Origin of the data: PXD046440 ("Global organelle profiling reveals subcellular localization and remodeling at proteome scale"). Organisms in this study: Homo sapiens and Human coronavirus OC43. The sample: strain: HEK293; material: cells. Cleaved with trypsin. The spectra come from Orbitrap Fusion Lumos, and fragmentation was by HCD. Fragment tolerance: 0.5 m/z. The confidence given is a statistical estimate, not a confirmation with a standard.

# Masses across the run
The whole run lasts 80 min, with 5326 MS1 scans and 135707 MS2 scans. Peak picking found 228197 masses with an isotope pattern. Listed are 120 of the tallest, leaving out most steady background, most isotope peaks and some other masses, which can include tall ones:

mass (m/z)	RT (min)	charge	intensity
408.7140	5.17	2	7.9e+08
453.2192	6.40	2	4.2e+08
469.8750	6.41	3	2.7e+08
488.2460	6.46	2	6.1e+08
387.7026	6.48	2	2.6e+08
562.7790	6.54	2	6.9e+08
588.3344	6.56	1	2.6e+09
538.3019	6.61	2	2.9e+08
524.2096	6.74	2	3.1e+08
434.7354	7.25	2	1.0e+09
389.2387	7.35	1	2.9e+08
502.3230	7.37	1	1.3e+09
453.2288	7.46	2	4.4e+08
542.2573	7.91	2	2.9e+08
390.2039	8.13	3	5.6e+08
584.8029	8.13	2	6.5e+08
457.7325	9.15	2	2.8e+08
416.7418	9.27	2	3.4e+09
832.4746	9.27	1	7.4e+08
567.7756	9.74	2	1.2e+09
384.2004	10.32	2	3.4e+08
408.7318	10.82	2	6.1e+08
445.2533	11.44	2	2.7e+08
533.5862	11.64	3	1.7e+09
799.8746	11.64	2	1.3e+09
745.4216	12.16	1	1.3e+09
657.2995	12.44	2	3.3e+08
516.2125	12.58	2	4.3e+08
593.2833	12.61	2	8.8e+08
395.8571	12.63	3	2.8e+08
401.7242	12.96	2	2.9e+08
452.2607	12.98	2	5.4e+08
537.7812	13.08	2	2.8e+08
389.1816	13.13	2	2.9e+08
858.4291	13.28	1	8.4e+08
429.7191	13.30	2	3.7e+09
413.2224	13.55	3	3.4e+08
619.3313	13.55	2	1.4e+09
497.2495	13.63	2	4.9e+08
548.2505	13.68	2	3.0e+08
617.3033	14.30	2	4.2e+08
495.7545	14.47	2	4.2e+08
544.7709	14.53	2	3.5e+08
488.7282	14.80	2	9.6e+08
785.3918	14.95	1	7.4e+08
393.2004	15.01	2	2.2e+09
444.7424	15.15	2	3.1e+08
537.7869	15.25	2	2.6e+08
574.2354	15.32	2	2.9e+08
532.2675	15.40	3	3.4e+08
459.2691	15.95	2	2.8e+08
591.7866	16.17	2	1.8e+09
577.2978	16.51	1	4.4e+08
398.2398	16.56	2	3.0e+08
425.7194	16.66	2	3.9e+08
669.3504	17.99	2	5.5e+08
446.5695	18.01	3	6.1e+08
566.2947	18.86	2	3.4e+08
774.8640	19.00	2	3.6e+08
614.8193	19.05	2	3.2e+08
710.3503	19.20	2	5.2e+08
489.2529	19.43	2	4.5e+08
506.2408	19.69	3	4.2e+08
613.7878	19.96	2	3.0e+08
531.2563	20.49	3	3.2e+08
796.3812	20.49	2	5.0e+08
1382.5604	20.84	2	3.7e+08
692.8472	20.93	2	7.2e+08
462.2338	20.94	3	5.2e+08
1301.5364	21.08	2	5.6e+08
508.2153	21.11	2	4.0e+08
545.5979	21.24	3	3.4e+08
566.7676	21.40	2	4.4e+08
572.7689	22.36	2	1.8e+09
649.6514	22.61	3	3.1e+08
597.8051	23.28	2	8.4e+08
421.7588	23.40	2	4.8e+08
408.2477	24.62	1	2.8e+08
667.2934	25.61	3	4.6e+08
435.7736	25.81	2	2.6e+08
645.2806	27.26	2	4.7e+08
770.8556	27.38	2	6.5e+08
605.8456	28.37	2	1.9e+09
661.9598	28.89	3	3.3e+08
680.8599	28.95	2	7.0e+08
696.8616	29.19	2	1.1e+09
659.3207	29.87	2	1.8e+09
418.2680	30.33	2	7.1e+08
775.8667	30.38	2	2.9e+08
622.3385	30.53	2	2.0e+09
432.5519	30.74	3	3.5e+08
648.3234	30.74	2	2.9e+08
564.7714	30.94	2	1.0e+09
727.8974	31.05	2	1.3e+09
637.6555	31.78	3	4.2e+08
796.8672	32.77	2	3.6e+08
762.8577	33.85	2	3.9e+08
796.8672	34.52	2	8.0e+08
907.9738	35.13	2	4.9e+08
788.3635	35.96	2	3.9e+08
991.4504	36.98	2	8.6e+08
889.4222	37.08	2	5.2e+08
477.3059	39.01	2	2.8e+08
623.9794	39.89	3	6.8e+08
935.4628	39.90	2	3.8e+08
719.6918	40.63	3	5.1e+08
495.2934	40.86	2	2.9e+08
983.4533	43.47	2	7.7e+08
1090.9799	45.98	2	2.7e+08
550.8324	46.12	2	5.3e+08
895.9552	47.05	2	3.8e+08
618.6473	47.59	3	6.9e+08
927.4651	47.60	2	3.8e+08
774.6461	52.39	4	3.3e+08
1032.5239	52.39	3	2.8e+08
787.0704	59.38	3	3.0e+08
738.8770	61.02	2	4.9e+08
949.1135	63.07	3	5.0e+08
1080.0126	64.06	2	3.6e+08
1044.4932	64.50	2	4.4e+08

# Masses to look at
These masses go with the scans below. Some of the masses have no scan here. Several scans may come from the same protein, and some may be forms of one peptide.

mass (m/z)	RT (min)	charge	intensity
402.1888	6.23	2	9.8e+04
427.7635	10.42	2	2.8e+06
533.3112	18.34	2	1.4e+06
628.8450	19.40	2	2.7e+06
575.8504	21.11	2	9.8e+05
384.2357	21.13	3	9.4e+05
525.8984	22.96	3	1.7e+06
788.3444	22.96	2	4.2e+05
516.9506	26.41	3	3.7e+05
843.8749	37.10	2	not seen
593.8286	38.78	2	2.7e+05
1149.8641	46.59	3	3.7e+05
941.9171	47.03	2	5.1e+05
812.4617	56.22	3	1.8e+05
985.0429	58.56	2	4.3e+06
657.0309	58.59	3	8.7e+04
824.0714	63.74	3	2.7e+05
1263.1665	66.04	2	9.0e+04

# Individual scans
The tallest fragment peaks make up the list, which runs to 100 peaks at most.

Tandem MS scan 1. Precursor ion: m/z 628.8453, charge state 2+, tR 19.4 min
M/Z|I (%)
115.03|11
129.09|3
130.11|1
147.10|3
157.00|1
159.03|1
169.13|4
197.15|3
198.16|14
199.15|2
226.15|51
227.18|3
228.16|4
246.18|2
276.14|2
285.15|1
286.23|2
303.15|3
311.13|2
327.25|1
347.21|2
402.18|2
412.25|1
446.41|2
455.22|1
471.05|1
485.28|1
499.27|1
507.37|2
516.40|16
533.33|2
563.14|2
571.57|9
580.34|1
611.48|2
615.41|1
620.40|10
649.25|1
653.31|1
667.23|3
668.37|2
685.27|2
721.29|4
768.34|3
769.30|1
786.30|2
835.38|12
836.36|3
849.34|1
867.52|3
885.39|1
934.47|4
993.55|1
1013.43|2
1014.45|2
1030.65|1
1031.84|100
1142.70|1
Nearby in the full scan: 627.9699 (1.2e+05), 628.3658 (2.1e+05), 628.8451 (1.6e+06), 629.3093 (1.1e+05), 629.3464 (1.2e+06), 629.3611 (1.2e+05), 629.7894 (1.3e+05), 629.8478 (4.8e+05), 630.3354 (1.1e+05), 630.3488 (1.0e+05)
Matched peaks: 129.09 = y1-H2O, 147.10 = y1, 198.16 = a2, 226.15 = b2, 228.16 = y2-H2O, 347.21 = y3, 507.37 = y10-H2O++, 516.40 = y10++ or y5-NH3, 571.57 = y11-H2O++, 721.29 = y7, 835.38 = y8, 836.36 = y8 isotope, 934.47 = y9, 1014.45 = y10-NH3, 1031.84 = y10
Proposed sequence: PQPVNTSSVTVK 99%

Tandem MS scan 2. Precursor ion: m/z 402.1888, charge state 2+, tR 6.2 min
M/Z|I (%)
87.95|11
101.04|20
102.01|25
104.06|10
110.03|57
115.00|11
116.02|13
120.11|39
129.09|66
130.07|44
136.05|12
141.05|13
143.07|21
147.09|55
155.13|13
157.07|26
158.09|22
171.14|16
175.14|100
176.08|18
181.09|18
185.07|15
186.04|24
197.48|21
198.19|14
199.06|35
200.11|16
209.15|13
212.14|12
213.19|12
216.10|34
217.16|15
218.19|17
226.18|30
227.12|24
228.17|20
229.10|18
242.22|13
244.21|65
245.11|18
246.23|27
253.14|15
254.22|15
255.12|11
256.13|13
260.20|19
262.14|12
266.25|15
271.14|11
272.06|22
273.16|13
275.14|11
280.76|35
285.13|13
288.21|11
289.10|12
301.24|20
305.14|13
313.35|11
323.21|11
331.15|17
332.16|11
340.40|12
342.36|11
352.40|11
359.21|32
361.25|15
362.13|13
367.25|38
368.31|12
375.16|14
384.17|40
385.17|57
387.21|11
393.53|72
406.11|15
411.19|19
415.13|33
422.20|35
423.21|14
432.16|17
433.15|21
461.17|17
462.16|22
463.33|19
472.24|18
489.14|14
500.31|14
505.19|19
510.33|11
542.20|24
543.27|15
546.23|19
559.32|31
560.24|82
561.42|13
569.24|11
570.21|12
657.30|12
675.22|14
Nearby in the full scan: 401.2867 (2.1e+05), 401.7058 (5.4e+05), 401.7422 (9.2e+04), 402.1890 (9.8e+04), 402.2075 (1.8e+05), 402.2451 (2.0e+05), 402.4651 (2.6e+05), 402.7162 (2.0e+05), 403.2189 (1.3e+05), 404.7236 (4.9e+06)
Matched peaks: 101.04 = a1, 104.06 = immonium M, 129.09 = y1-H2O, 147.09 = y1, 216.10 = a2, 226.18 = y2-H2O or b2-H2O, 244.21 = y2, 280.76 = y5++, 375.16 = y3, 393.53 = precursor-H2O++, 411.19 = b4-H2O, 542.20 = b5-H2O, 560.24 = y5 or b5, 657.30 = b6
Proposed sequence: QDANMPK 99%

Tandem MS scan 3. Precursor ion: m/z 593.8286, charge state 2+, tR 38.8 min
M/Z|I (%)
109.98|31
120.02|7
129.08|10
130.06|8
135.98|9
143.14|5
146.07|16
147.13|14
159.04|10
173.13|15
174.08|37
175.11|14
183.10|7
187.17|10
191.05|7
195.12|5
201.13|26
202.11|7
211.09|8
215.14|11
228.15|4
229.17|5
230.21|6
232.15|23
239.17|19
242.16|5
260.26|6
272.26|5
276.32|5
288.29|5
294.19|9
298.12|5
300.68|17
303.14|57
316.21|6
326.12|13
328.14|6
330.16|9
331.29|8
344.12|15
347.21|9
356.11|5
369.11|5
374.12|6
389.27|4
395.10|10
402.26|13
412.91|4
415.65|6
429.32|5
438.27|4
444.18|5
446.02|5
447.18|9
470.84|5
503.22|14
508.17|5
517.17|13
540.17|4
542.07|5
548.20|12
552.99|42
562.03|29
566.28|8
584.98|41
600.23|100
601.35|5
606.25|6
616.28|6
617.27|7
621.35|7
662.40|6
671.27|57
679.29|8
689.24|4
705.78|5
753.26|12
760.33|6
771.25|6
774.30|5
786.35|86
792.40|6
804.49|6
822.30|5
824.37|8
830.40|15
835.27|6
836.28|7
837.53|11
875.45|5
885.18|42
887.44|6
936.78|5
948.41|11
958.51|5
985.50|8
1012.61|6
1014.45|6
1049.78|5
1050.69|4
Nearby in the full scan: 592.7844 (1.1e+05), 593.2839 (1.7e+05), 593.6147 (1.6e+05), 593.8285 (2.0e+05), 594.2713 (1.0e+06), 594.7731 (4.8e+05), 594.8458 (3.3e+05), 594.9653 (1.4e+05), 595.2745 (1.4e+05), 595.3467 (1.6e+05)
Matched peaks: 129.08 = y1-H2O, 211.09 = a2, 239.17 = b2, 294.19 = y2, 395.10 = y3, 508.17 = y4, 548.20 = b5-H2O, 566.28 = b5, 584.98 = precursor-H2O++, 621.35 = y5, 679.29 = b6, 792.40 = b7, 875.45 = b8-H2O, 948.41 = y8
Proposed sequence: HTIVDILTM[+15.9949]K 99%

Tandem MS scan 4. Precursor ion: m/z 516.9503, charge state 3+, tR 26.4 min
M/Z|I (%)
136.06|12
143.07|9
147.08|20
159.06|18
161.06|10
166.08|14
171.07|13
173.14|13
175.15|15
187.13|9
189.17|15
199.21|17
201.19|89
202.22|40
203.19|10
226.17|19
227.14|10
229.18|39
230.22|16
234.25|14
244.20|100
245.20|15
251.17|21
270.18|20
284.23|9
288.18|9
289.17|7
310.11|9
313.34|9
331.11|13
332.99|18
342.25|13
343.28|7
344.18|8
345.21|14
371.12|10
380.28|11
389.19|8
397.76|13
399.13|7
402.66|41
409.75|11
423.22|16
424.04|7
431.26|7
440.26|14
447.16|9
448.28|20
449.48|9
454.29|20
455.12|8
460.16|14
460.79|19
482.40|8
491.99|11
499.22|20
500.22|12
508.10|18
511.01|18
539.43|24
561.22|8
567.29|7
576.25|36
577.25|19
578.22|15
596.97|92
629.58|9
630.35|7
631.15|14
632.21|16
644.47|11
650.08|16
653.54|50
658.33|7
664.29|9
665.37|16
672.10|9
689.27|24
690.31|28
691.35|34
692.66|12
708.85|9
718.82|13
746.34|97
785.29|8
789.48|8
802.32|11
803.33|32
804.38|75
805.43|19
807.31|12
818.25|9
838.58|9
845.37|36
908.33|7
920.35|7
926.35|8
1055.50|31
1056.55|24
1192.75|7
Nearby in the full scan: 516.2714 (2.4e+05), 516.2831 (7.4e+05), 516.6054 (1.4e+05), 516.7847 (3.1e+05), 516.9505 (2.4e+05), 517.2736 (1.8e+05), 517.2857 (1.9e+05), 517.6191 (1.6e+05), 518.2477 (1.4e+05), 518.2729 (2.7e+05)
Matched peaks: 147.08 = y1, 226.17 = y2-H2O, 244.20 = y2, 251.17 = b2, 380.28 = b3, 397.76 = b6++ or b10+++, 454.29 = b7++ or y4-H2O, 539.43 = b9++, 650.08 = y11++, 653.54 = b11++, 665.37 = b5
Proposed sequence: IHEEREILGLDPK 99%

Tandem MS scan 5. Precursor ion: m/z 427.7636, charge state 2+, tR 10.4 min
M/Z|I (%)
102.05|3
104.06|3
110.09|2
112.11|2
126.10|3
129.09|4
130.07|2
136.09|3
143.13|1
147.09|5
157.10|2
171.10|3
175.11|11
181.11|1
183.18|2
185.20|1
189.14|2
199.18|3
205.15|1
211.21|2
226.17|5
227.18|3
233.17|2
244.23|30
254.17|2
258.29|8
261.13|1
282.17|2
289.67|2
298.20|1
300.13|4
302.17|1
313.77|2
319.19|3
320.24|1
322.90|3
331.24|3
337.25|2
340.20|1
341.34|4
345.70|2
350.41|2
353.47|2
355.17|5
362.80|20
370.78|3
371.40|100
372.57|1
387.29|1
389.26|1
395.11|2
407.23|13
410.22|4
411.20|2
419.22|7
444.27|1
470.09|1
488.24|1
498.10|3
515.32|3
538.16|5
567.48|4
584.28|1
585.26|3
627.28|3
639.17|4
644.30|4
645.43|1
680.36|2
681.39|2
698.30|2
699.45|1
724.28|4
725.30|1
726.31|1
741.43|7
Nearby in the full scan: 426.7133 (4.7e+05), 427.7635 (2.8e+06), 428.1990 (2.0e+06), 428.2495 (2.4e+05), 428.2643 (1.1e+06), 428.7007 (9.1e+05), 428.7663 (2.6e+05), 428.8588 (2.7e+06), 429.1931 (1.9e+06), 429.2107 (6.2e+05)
Matched peaks: 157.10 = y1-H2O, 175.11 = y1, 331.24 = y2, 371.40 = y6++, 515.32 = y4, 644.30 = y5, 645.43 = y5 isotope, 680.36 = b6, 741.43 = y6
Proposed sequence: IPEAIRR 80%; else IPEALRR 20%

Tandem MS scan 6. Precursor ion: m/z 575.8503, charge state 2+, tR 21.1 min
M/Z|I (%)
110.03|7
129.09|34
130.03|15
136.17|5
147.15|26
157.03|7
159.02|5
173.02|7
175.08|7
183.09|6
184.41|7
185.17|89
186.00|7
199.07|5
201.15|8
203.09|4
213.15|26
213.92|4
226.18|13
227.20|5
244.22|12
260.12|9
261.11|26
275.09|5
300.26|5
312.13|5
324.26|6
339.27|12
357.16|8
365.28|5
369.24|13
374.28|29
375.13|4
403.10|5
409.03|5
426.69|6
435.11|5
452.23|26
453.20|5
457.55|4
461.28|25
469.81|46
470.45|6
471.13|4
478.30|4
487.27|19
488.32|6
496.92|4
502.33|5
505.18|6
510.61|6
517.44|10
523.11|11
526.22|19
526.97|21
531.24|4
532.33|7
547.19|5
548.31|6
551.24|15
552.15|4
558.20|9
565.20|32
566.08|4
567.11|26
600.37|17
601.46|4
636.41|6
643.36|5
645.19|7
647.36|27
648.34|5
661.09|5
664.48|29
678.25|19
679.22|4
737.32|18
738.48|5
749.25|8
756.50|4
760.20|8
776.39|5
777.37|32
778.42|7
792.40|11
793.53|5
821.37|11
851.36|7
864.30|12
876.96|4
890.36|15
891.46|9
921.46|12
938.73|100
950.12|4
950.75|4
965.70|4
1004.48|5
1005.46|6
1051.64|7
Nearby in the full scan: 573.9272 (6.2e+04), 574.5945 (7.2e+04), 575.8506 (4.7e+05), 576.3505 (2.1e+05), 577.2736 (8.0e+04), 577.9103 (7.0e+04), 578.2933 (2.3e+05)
Matched peaks: 110.03 = immonium H, 129.09 = y1-H2O, 147.15 = y1, 185.17 = a2, 213.15 = b2, 261.11 = y2, 300.26 = b3, 357.16 = y3-NH3, 369.24 = y6++, 374.28 = y3, 375.13 = y3 isotope, 469.81 = y8++, 487.27 = y4, 488.32 = y4 isotope, 517.44 = y9-H2O++, 526.22 = y9++, 551.24 = b5, 552.15 = b5 isotope, 567.11 = precursor-H2O++, 600.37 = y5, 601.46 = y5 isotope, 647.36 = b6-NH3, 648.34 = b6-NH3 isotope, 664.48 = b6, 737.32 = y6, 738.48 = y6 isotope, 777.37 = b7, 778.42 = b7 isotope, 890.36 = b8, 891.46 = b8 isotope, 921.46 = y8-NH3, 938.73 = y8, 1004.48 = b9, 1051.64 = y9
Proposed sequence: VISNHLILNK 99%

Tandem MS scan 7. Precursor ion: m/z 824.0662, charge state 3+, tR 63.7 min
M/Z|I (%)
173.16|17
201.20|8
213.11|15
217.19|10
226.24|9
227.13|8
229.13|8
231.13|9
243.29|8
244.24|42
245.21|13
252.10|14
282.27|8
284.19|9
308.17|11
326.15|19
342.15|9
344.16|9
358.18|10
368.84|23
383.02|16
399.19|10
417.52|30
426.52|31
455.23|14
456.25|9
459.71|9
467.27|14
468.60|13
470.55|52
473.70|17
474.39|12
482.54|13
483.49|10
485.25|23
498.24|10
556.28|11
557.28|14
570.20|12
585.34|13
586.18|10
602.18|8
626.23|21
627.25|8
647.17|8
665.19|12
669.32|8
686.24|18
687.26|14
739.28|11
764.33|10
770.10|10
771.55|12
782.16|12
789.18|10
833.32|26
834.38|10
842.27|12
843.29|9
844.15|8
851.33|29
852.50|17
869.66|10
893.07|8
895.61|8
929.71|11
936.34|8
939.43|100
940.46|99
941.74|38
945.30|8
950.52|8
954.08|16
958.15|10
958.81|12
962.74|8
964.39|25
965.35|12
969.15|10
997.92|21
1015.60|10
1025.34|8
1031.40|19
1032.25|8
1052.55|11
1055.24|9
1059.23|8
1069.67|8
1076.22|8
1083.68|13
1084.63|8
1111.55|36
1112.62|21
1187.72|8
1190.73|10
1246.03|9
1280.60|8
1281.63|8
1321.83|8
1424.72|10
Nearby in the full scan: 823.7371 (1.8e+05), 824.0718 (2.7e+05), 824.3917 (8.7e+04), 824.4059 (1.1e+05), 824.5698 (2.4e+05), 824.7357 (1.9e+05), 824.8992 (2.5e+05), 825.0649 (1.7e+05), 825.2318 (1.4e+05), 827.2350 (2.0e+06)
Matched peaks: 213.11 = b2-H2O, 231.13 = b2, 326.15 = b3-H2O, 344.16 = b3, 399.19 = y3, 455.23 = b4-H2O, 470.55 = y9++, 498.24 = y4, 570.20 = b5-H2O, 585.34 = y5, 669.32 = y6-NH3 or b6-H2O, 686.24 = y6, 842.27 = y8, 939.43 = y9, 941.74 = y17++, 945.30 = b8, 1052.55 = y10, 1076.22 = b9, 1280.60 = y12, 1281.63 = y12 isotope
Proposed sequence: ETIEDVEEMLNNLPGVTSVHSR at M+1 35%; else ETIEDVEEMLNN[+0.9840]LPGVTSVHSR 25%; else ETIEDVEEMLN[+0.9840]NLPGVTSVHSR 25%

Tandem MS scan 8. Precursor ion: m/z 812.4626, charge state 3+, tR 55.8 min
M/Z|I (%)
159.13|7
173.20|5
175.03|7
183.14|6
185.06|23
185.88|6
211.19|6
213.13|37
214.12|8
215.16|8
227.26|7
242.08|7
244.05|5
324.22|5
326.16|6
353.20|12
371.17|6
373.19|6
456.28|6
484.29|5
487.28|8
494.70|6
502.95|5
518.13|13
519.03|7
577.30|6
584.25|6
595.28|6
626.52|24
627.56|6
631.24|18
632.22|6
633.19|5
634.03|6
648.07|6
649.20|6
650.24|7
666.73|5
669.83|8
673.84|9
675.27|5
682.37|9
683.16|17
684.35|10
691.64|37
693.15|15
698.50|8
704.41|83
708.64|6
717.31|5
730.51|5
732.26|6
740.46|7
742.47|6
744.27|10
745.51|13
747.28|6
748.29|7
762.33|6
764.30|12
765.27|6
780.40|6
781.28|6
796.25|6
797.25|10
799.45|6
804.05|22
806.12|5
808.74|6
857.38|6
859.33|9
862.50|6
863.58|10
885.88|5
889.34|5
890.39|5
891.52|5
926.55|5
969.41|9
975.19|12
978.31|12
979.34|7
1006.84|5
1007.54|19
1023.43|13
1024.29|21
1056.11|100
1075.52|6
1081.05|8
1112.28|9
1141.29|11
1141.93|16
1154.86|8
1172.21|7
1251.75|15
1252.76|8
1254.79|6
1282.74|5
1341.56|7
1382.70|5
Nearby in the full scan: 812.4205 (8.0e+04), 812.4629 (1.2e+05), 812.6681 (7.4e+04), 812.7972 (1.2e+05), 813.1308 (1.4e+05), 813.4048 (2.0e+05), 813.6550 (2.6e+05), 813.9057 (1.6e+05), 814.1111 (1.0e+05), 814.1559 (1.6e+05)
Matched peaks: 175.03 = y1, 185.06 = a2, 213.13 = b2, 326.16 = b3, 518.13 = y5, 626.52 = y12++, 631.24 = y6, 632.22 = y6 isotope, 649.20 = b6, 704.41 = y19+++, 744.27 = y7, 764.30 = y14++, 857.38 = y8, 1007.54 = y18++, 1112.28 = y20++, 1251.75 = y12, 1252.76 = y12 isotope
Proposed sequence: IVLPPEYPM[+15.9949]KPPSIILLTANGR 99%

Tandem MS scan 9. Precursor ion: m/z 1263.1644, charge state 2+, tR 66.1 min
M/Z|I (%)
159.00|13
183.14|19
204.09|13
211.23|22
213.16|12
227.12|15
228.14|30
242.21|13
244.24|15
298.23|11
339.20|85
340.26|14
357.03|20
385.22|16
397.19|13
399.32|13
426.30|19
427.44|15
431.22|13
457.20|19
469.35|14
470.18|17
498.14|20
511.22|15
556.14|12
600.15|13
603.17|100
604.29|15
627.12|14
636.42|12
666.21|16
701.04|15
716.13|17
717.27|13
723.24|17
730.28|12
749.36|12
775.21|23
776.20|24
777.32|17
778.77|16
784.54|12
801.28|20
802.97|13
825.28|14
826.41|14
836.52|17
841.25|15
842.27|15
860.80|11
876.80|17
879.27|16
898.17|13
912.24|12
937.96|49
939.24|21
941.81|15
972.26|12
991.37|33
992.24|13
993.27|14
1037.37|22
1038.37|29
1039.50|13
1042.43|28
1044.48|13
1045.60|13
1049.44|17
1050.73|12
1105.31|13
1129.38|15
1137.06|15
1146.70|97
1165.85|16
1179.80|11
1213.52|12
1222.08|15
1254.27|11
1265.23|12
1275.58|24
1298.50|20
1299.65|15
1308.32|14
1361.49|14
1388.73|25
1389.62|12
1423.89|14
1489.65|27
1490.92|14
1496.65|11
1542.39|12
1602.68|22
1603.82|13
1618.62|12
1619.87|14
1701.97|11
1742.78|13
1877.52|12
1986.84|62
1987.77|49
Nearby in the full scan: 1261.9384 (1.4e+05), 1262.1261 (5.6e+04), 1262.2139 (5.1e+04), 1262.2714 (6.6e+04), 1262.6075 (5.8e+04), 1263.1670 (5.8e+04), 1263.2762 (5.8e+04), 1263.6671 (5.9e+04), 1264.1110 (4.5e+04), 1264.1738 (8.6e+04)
Matched peaks: 183.14 = b2-H2O, 298.23 = b3, 511.22 = a5, 603.17 = y5, 604.29 = y5 isotope, 636.42 = b6, 716.13 = y6, 879.27 = y7, 1049.44 = y9, 1129.38 = y10-NH3, 1146.70 = y10, 1254.27 = precursor-H2O++, 1275.58 = y11, 1388.73 = y12, 1389.62 = y12 isotope, 1489.65 = y13, 1602.68 = y14, 1603.82 = y14 isotope, 1701.97 = y15, 1986.84 = y18, 1987.77 = y18 isotope
Proposed sequence: SLPLQPGMVITIEPGIYIPEDDK 98%

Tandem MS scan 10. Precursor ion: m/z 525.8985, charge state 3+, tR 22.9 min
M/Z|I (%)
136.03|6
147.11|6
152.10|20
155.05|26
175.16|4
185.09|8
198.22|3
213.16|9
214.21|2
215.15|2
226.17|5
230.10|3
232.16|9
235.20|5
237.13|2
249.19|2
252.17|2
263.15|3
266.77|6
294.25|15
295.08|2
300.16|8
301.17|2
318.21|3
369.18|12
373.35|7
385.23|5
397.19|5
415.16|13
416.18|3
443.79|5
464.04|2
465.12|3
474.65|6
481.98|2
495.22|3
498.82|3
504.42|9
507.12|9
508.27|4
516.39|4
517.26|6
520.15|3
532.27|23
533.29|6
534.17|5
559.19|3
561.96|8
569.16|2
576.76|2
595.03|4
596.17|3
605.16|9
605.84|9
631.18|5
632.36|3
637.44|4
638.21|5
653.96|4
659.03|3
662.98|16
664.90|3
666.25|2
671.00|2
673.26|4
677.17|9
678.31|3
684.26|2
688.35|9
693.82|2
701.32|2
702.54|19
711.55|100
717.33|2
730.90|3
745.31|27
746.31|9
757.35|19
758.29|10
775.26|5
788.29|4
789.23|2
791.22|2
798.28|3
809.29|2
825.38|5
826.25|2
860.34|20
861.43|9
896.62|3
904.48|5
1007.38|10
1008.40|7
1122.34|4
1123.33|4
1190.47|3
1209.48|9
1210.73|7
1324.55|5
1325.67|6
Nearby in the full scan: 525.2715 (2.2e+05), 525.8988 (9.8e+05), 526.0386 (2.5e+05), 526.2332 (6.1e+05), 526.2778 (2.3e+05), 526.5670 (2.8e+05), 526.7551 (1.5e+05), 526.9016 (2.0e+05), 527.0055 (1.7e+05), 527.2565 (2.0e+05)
Matched peaks: 136.03 = immonium Y, 155.05 = b2, 175.16 = y1, 185.09 = y3++, 232.16 = y2, 252.17 = b3, 369.18 = y3, 373.35 = y7++, 504.42 = y9++, 507.12 = y14+++, 532.27 = y4, 533.29 = y4 isotope, 569.16 = b6, 605.16 = y11++, 662.98 = y12++, 688.35 = y6, 701.32 = b14++, 711.55 = y13++, 745.31 = y7, 746.31 = y7 isotope, 860.34 = y8, 861.43 = y8 isotope, 1007.38 = y9, 1008.40 = y9 isotope, 1209.48 = y11, 1324.55 = y12, 1325.67 = y12 isotope
Proposed sequence: GPPDSDFDGGVYHGR 99%

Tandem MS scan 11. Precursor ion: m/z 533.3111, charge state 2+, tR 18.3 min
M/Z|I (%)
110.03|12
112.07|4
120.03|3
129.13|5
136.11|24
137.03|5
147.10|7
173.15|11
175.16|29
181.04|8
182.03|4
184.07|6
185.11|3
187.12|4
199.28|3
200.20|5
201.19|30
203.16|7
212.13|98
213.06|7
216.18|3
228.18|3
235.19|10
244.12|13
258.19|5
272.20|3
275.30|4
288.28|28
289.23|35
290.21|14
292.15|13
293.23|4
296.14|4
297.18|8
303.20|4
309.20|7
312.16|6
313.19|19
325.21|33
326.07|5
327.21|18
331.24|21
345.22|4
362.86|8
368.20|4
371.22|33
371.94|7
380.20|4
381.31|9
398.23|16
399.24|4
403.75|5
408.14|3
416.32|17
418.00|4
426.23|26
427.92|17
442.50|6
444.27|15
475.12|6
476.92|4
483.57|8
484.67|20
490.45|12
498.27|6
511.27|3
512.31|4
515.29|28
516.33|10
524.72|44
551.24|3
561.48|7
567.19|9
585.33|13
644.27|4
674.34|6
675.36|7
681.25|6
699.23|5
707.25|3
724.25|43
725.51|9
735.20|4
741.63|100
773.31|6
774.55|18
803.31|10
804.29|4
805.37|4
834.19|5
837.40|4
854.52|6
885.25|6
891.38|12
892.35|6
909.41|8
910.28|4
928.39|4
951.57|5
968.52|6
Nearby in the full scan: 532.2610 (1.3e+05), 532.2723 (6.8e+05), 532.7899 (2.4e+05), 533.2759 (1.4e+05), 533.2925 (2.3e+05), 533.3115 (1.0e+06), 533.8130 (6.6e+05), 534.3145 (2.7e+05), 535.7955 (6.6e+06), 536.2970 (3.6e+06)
Matched peaks: 175.16 = y1, 184.07 = a2, 212.13 = b2, 297.18 = a3, 313.19 = y2-H2O, 325.21 = b3, 331.24 = y2, 371.22 = y6++, 426.23 = y3-H2O, 427.92 = y7++, 444.27 = y3, 515.29 = y4, 516.33 = y4 isotope, 524.72 = precursor-H2O++, 551.24 = b5, 741.63 = y6, 854.52 = y7, 891.38 = b8, 892.35 = b8 isotope, 951.57 = y8-NH3, 968.52 = y8
Proposed sequence: PNIPEAIRR 99%

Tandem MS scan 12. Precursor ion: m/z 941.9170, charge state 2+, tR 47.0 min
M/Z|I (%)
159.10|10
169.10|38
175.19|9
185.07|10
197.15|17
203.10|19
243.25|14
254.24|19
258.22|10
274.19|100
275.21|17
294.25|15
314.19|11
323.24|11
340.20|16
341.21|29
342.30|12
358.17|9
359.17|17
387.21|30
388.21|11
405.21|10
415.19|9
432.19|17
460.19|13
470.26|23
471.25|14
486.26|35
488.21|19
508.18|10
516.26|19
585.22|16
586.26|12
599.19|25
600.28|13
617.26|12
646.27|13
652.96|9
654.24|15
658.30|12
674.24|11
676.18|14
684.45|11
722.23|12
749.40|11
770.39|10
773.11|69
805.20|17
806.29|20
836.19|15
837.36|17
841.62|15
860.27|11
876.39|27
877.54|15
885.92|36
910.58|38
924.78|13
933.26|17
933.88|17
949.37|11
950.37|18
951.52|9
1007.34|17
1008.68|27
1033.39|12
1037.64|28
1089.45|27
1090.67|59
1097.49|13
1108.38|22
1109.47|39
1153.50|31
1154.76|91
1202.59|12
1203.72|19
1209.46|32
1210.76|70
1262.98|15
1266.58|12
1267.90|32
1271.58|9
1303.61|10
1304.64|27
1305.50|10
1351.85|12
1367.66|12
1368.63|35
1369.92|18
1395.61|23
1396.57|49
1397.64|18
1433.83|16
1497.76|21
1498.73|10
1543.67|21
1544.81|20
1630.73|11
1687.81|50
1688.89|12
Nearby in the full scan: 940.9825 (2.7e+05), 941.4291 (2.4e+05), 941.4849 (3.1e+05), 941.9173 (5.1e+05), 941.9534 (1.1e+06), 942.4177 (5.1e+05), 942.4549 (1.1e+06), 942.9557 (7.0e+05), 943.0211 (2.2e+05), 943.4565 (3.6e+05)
Matched peaks: 159.10 = immonium W, 169.10 = a2, 175.19 = y1, 197.15 = b2, 254.24 = b3, 323.24 = b4-H2O, 341.21 = b4, 415.19 = y3-NH3, 432.19 = y3, 460.19 = a5, 470.26 = b5-H2O, 488.21 = b5, 646.27 = a6, 658.30 = y5-H2O, 674.24 = b6, 676.18 = y5, 805.20 = y6, 876.39 = y7 or b8, 1007.34 = y8 or b9, 1108.38 = y9, 1209.46 = y10, 1395.61 = y11
Proposed sequence: PVGSFWTTMAEEDEQR 99%

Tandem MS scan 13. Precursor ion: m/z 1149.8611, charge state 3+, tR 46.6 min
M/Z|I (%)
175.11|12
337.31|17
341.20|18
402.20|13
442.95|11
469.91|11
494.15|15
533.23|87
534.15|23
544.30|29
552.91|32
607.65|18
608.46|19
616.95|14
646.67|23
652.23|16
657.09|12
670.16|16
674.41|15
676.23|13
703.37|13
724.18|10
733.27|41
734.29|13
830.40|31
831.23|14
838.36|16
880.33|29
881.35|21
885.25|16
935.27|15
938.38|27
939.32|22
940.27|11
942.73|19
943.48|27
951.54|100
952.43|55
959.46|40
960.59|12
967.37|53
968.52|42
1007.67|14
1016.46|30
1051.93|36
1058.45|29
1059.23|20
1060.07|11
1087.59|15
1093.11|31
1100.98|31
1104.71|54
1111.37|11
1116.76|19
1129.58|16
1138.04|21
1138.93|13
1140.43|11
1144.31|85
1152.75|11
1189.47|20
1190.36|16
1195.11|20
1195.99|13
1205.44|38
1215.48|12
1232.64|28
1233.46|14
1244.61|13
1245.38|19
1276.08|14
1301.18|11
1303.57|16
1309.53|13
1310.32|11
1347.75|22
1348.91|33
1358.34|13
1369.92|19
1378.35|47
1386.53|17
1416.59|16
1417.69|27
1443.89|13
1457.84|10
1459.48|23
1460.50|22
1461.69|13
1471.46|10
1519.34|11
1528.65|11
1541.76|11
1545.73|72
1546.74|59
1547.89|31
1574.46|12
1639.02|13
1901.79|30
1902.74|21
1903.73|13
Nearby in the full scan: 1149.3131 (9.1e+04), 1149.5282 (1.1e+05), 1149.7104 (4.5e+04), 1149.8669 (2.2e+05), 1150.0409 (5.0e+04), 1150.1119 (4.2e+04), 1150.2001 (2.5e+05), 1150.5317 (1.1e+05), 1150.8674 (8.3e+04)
Matched peaks: 175.11 = y1, 402.20 = b4, 533.23 = y4, 534.15 = y4 isotope, 552.91 = y9++, 616.95 = y10++, 652.23 = b11++, 674.41 = y11++, 676.23 = b6-NH3, 733.27 = y6, 734.29 = y6 isotope, 830.40 = b7, 831.23 = b7 isotope, 838.36 = y14++, 880.33 = y7, 943.48 = b16++, 951.54 = y16++, 959.46 = b8, 960.59 = b8 isotope, 967.37 = y8, 968.52 = y8 isotope, 1058.45 = b9, 1087.59 = y27+++ or y9-NH3, 1104.71 = y9, 1116.76 = y28+++, 1129.58 = y19++, 1189.47 = b10, 1190.36 = b10 isotope, 1195.11 = y20++, 1215.48 = y10-NH3, 1232.64 = y10, 1233.46 = y10 isotope, 1244.61 = y21++, 1303.57 = b11, 1309.53 = y22++, 1347.75 = y11, 1416.59 = b12, 1457.84 = b25++, 1459.48 = y24++, 1528.65 = b13-NH3, 1545.73 = b13, 1546.74 = b13 isotope, 1901.79 = y16, 1902.74 = y16 isotope
Proposed sequence: VSNTQYHEVMNLEPENTLDQHSFSLPTC[+57.0215]R at M+1 90%

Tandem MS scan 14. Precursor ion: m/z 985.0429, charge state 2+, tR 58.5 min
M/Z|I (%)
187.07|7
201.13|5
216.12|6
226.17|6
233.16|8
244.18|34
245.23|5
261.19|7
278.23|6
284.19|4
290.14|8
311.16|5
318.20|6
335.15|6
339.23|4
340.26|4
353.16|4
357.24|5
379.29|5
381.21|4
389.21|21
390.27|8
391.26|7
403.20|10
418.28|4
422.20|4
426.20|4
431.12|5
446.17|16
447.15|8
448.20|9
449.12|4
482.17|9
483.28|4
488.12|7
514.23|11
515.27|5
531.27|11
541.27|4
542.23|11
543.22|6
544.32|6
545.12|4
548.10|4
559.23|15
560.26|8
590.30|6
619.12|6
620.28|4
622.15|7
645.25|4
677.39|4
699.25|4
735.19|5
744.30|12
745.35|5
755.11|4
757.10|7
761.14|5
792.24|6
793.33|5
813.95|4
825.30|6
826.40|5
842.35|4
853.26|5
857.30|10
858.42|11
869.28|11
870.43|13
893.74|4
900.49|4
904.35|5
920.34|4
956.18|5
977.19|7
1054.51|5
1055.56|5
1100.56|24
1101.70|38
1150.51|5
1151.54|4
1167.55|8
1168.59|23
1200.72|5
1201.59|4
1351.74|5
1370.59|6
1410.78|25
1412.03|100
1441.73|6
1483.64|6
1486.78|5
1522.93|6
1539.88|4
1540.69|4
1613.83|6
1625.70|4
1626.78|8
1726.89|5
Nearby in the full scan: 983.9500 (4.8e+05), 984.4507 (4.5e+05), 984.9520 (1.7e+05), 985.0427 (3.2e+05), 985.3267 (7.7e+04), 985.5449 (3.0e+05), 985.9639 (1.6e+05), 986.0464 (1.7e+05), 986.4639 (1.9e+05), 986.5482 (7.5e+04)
Matched peaks: 226.17 = y2-H2O, 244.18 = y2, 339.23 = y3-H2O, 340.26 = y3-NH3, 357.24 = y3, 403.20 = a4, 431.12 = b4, 531.27 = a5, 541.27 = b5-H2O, 542.23 = b5-NH3, 559.23 = b5, 869.28 = b8, 904.35 = y8, 1100.56 = y10, 1410.78 = y13
Proposed sequence: IGPYQPNVPVGIDYVIPK 85%

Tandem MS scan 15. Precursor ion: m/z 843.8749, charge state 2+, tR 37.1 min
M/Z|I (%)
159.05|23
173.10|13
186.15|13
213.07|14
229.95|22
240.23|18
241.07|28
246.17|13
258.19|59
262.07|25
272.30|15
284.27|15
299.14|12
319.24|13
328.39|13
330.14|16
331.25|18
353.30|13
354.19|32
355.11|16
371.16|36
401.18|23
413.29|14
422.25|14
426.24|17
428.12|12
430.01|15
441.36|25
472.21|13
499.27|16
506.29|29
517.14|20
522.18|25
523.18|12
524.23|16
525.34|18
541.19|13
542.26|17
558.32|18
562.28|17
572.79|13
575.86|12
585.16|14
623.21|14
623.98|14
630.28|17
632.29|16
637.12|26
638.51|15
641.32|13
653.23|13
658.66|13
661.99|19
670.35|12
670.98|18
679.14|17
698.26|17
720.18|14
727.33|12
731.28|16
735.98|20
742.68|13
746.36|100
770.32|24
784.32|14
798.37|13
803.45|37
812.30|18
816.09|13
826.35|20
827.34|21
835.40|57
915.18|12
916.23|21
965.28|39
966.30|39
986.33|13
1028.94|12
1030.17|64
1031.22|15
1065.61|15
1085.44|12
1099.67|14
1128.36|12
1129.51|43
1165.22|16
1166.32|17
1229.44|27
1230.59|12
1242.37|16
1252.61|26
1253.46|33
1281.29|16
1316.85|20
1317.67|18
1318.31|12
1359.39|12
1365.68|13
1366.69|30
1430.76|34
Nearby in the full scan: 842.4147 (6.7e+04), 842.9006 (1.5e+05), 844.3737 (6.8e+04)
Matched peaks: 229.95 = a2, 241.07 = b2-NH3, 246.17 = y2, 258.19 = b2, 371.16 = b3, 522.18 = y4, 541.19 = b5-H2O, 542.26 = b5-NH3, 630.28 = a6, 637.12 = y5, 641.32 = b6-NH3, 658.66 = y11++, 784.32 = y6, 915.18 = y7, 1128.36 = y9, 1229.44 = y10, 1230.59 = y10 isotope
Proposed sequence: QELSTVNMM[+15.9949]DEFAR 90%; else QELSTVNM[+15.9949]MDEFAR 10%

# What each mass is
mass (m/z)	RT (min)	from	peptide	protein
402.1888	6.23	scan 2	QDANMPK	CKAP2
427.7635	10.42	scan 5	IPEAIRR (I or L uncertain)	ERLIN2 (or a close relative)
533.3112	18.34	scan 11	PNIPEAIRR	ERLIN2
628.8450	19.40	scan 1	PQPVNTSSVTVK	CKAP2
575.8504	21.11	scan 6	VISNHLILNK	MATR3
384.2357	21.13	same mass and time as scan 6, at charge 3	VISNHLILNK	MATR3
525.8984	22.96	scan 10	GPPDSDFDGGVYHGR	UBE2J1
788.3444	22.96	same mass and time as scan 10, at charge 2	GPPDSDFDGGVYHGR	UBE2J1
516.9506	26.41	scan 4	IHEEREILGLDPK	POFUT2
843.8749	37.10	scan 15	QELSTVNMM[+15.9949]DEFAR (site uncertain)	GET1
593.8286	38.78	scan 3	HTIVDILTM[+15.9949]K	CKAP2
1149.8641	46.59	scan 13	VSNTQYHEVMNLEPENTLDQHSFSLPTC[+57.0215]R at M+1	ZW10
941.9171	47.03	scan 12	PVGSFWTTMAEEDEQR	CKAP2
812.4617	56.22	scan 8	IVLPPEYPM[+15.9949]KPPSIILLTANGR	UBE2J1
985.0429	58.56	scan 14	IGPYQPNVPVGIDYVIPK	MATR3
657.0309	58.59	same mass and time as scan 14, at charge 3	IGPYQPNVPVGIDYVIPK	MATR3
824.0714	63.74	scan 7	ETIEDVEEMLNNLPGVTSVHSR at M+1 (modification uncertain)	PSMD13
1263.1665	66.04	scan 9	SLPLQPGMVITIEPGIYIPEDDK	XPNPEP3

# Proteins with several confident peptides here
- Scans 1, 2, 3 and 12: 4 peptides of Cytoskeleton-associated protein 2 (CKAP2, Q8WWK9). These scans cover residues 166-172, 218-229, 402-417 and 500-509 of its 683 residues.
- Scans 5 and 11: 2 peptides of Erlin-2 (ERLIN2, O94905). These scans cover residues 173-181 of its 339 residues. 1 of the peptides could also come from a close relative.
- Scans 6 and 14: 2 peptides of Matrin-3 (MATR3, P43243). These scans cover residues 424-433 and 781-798 of its 847 residues.
- Scans 8 and 10: 2 peptides of Ubiquitin-conjugating enzyme E2 J1 (UBE2J1, Q9Y385). These scans cover residues 47-83 of its 318 residues.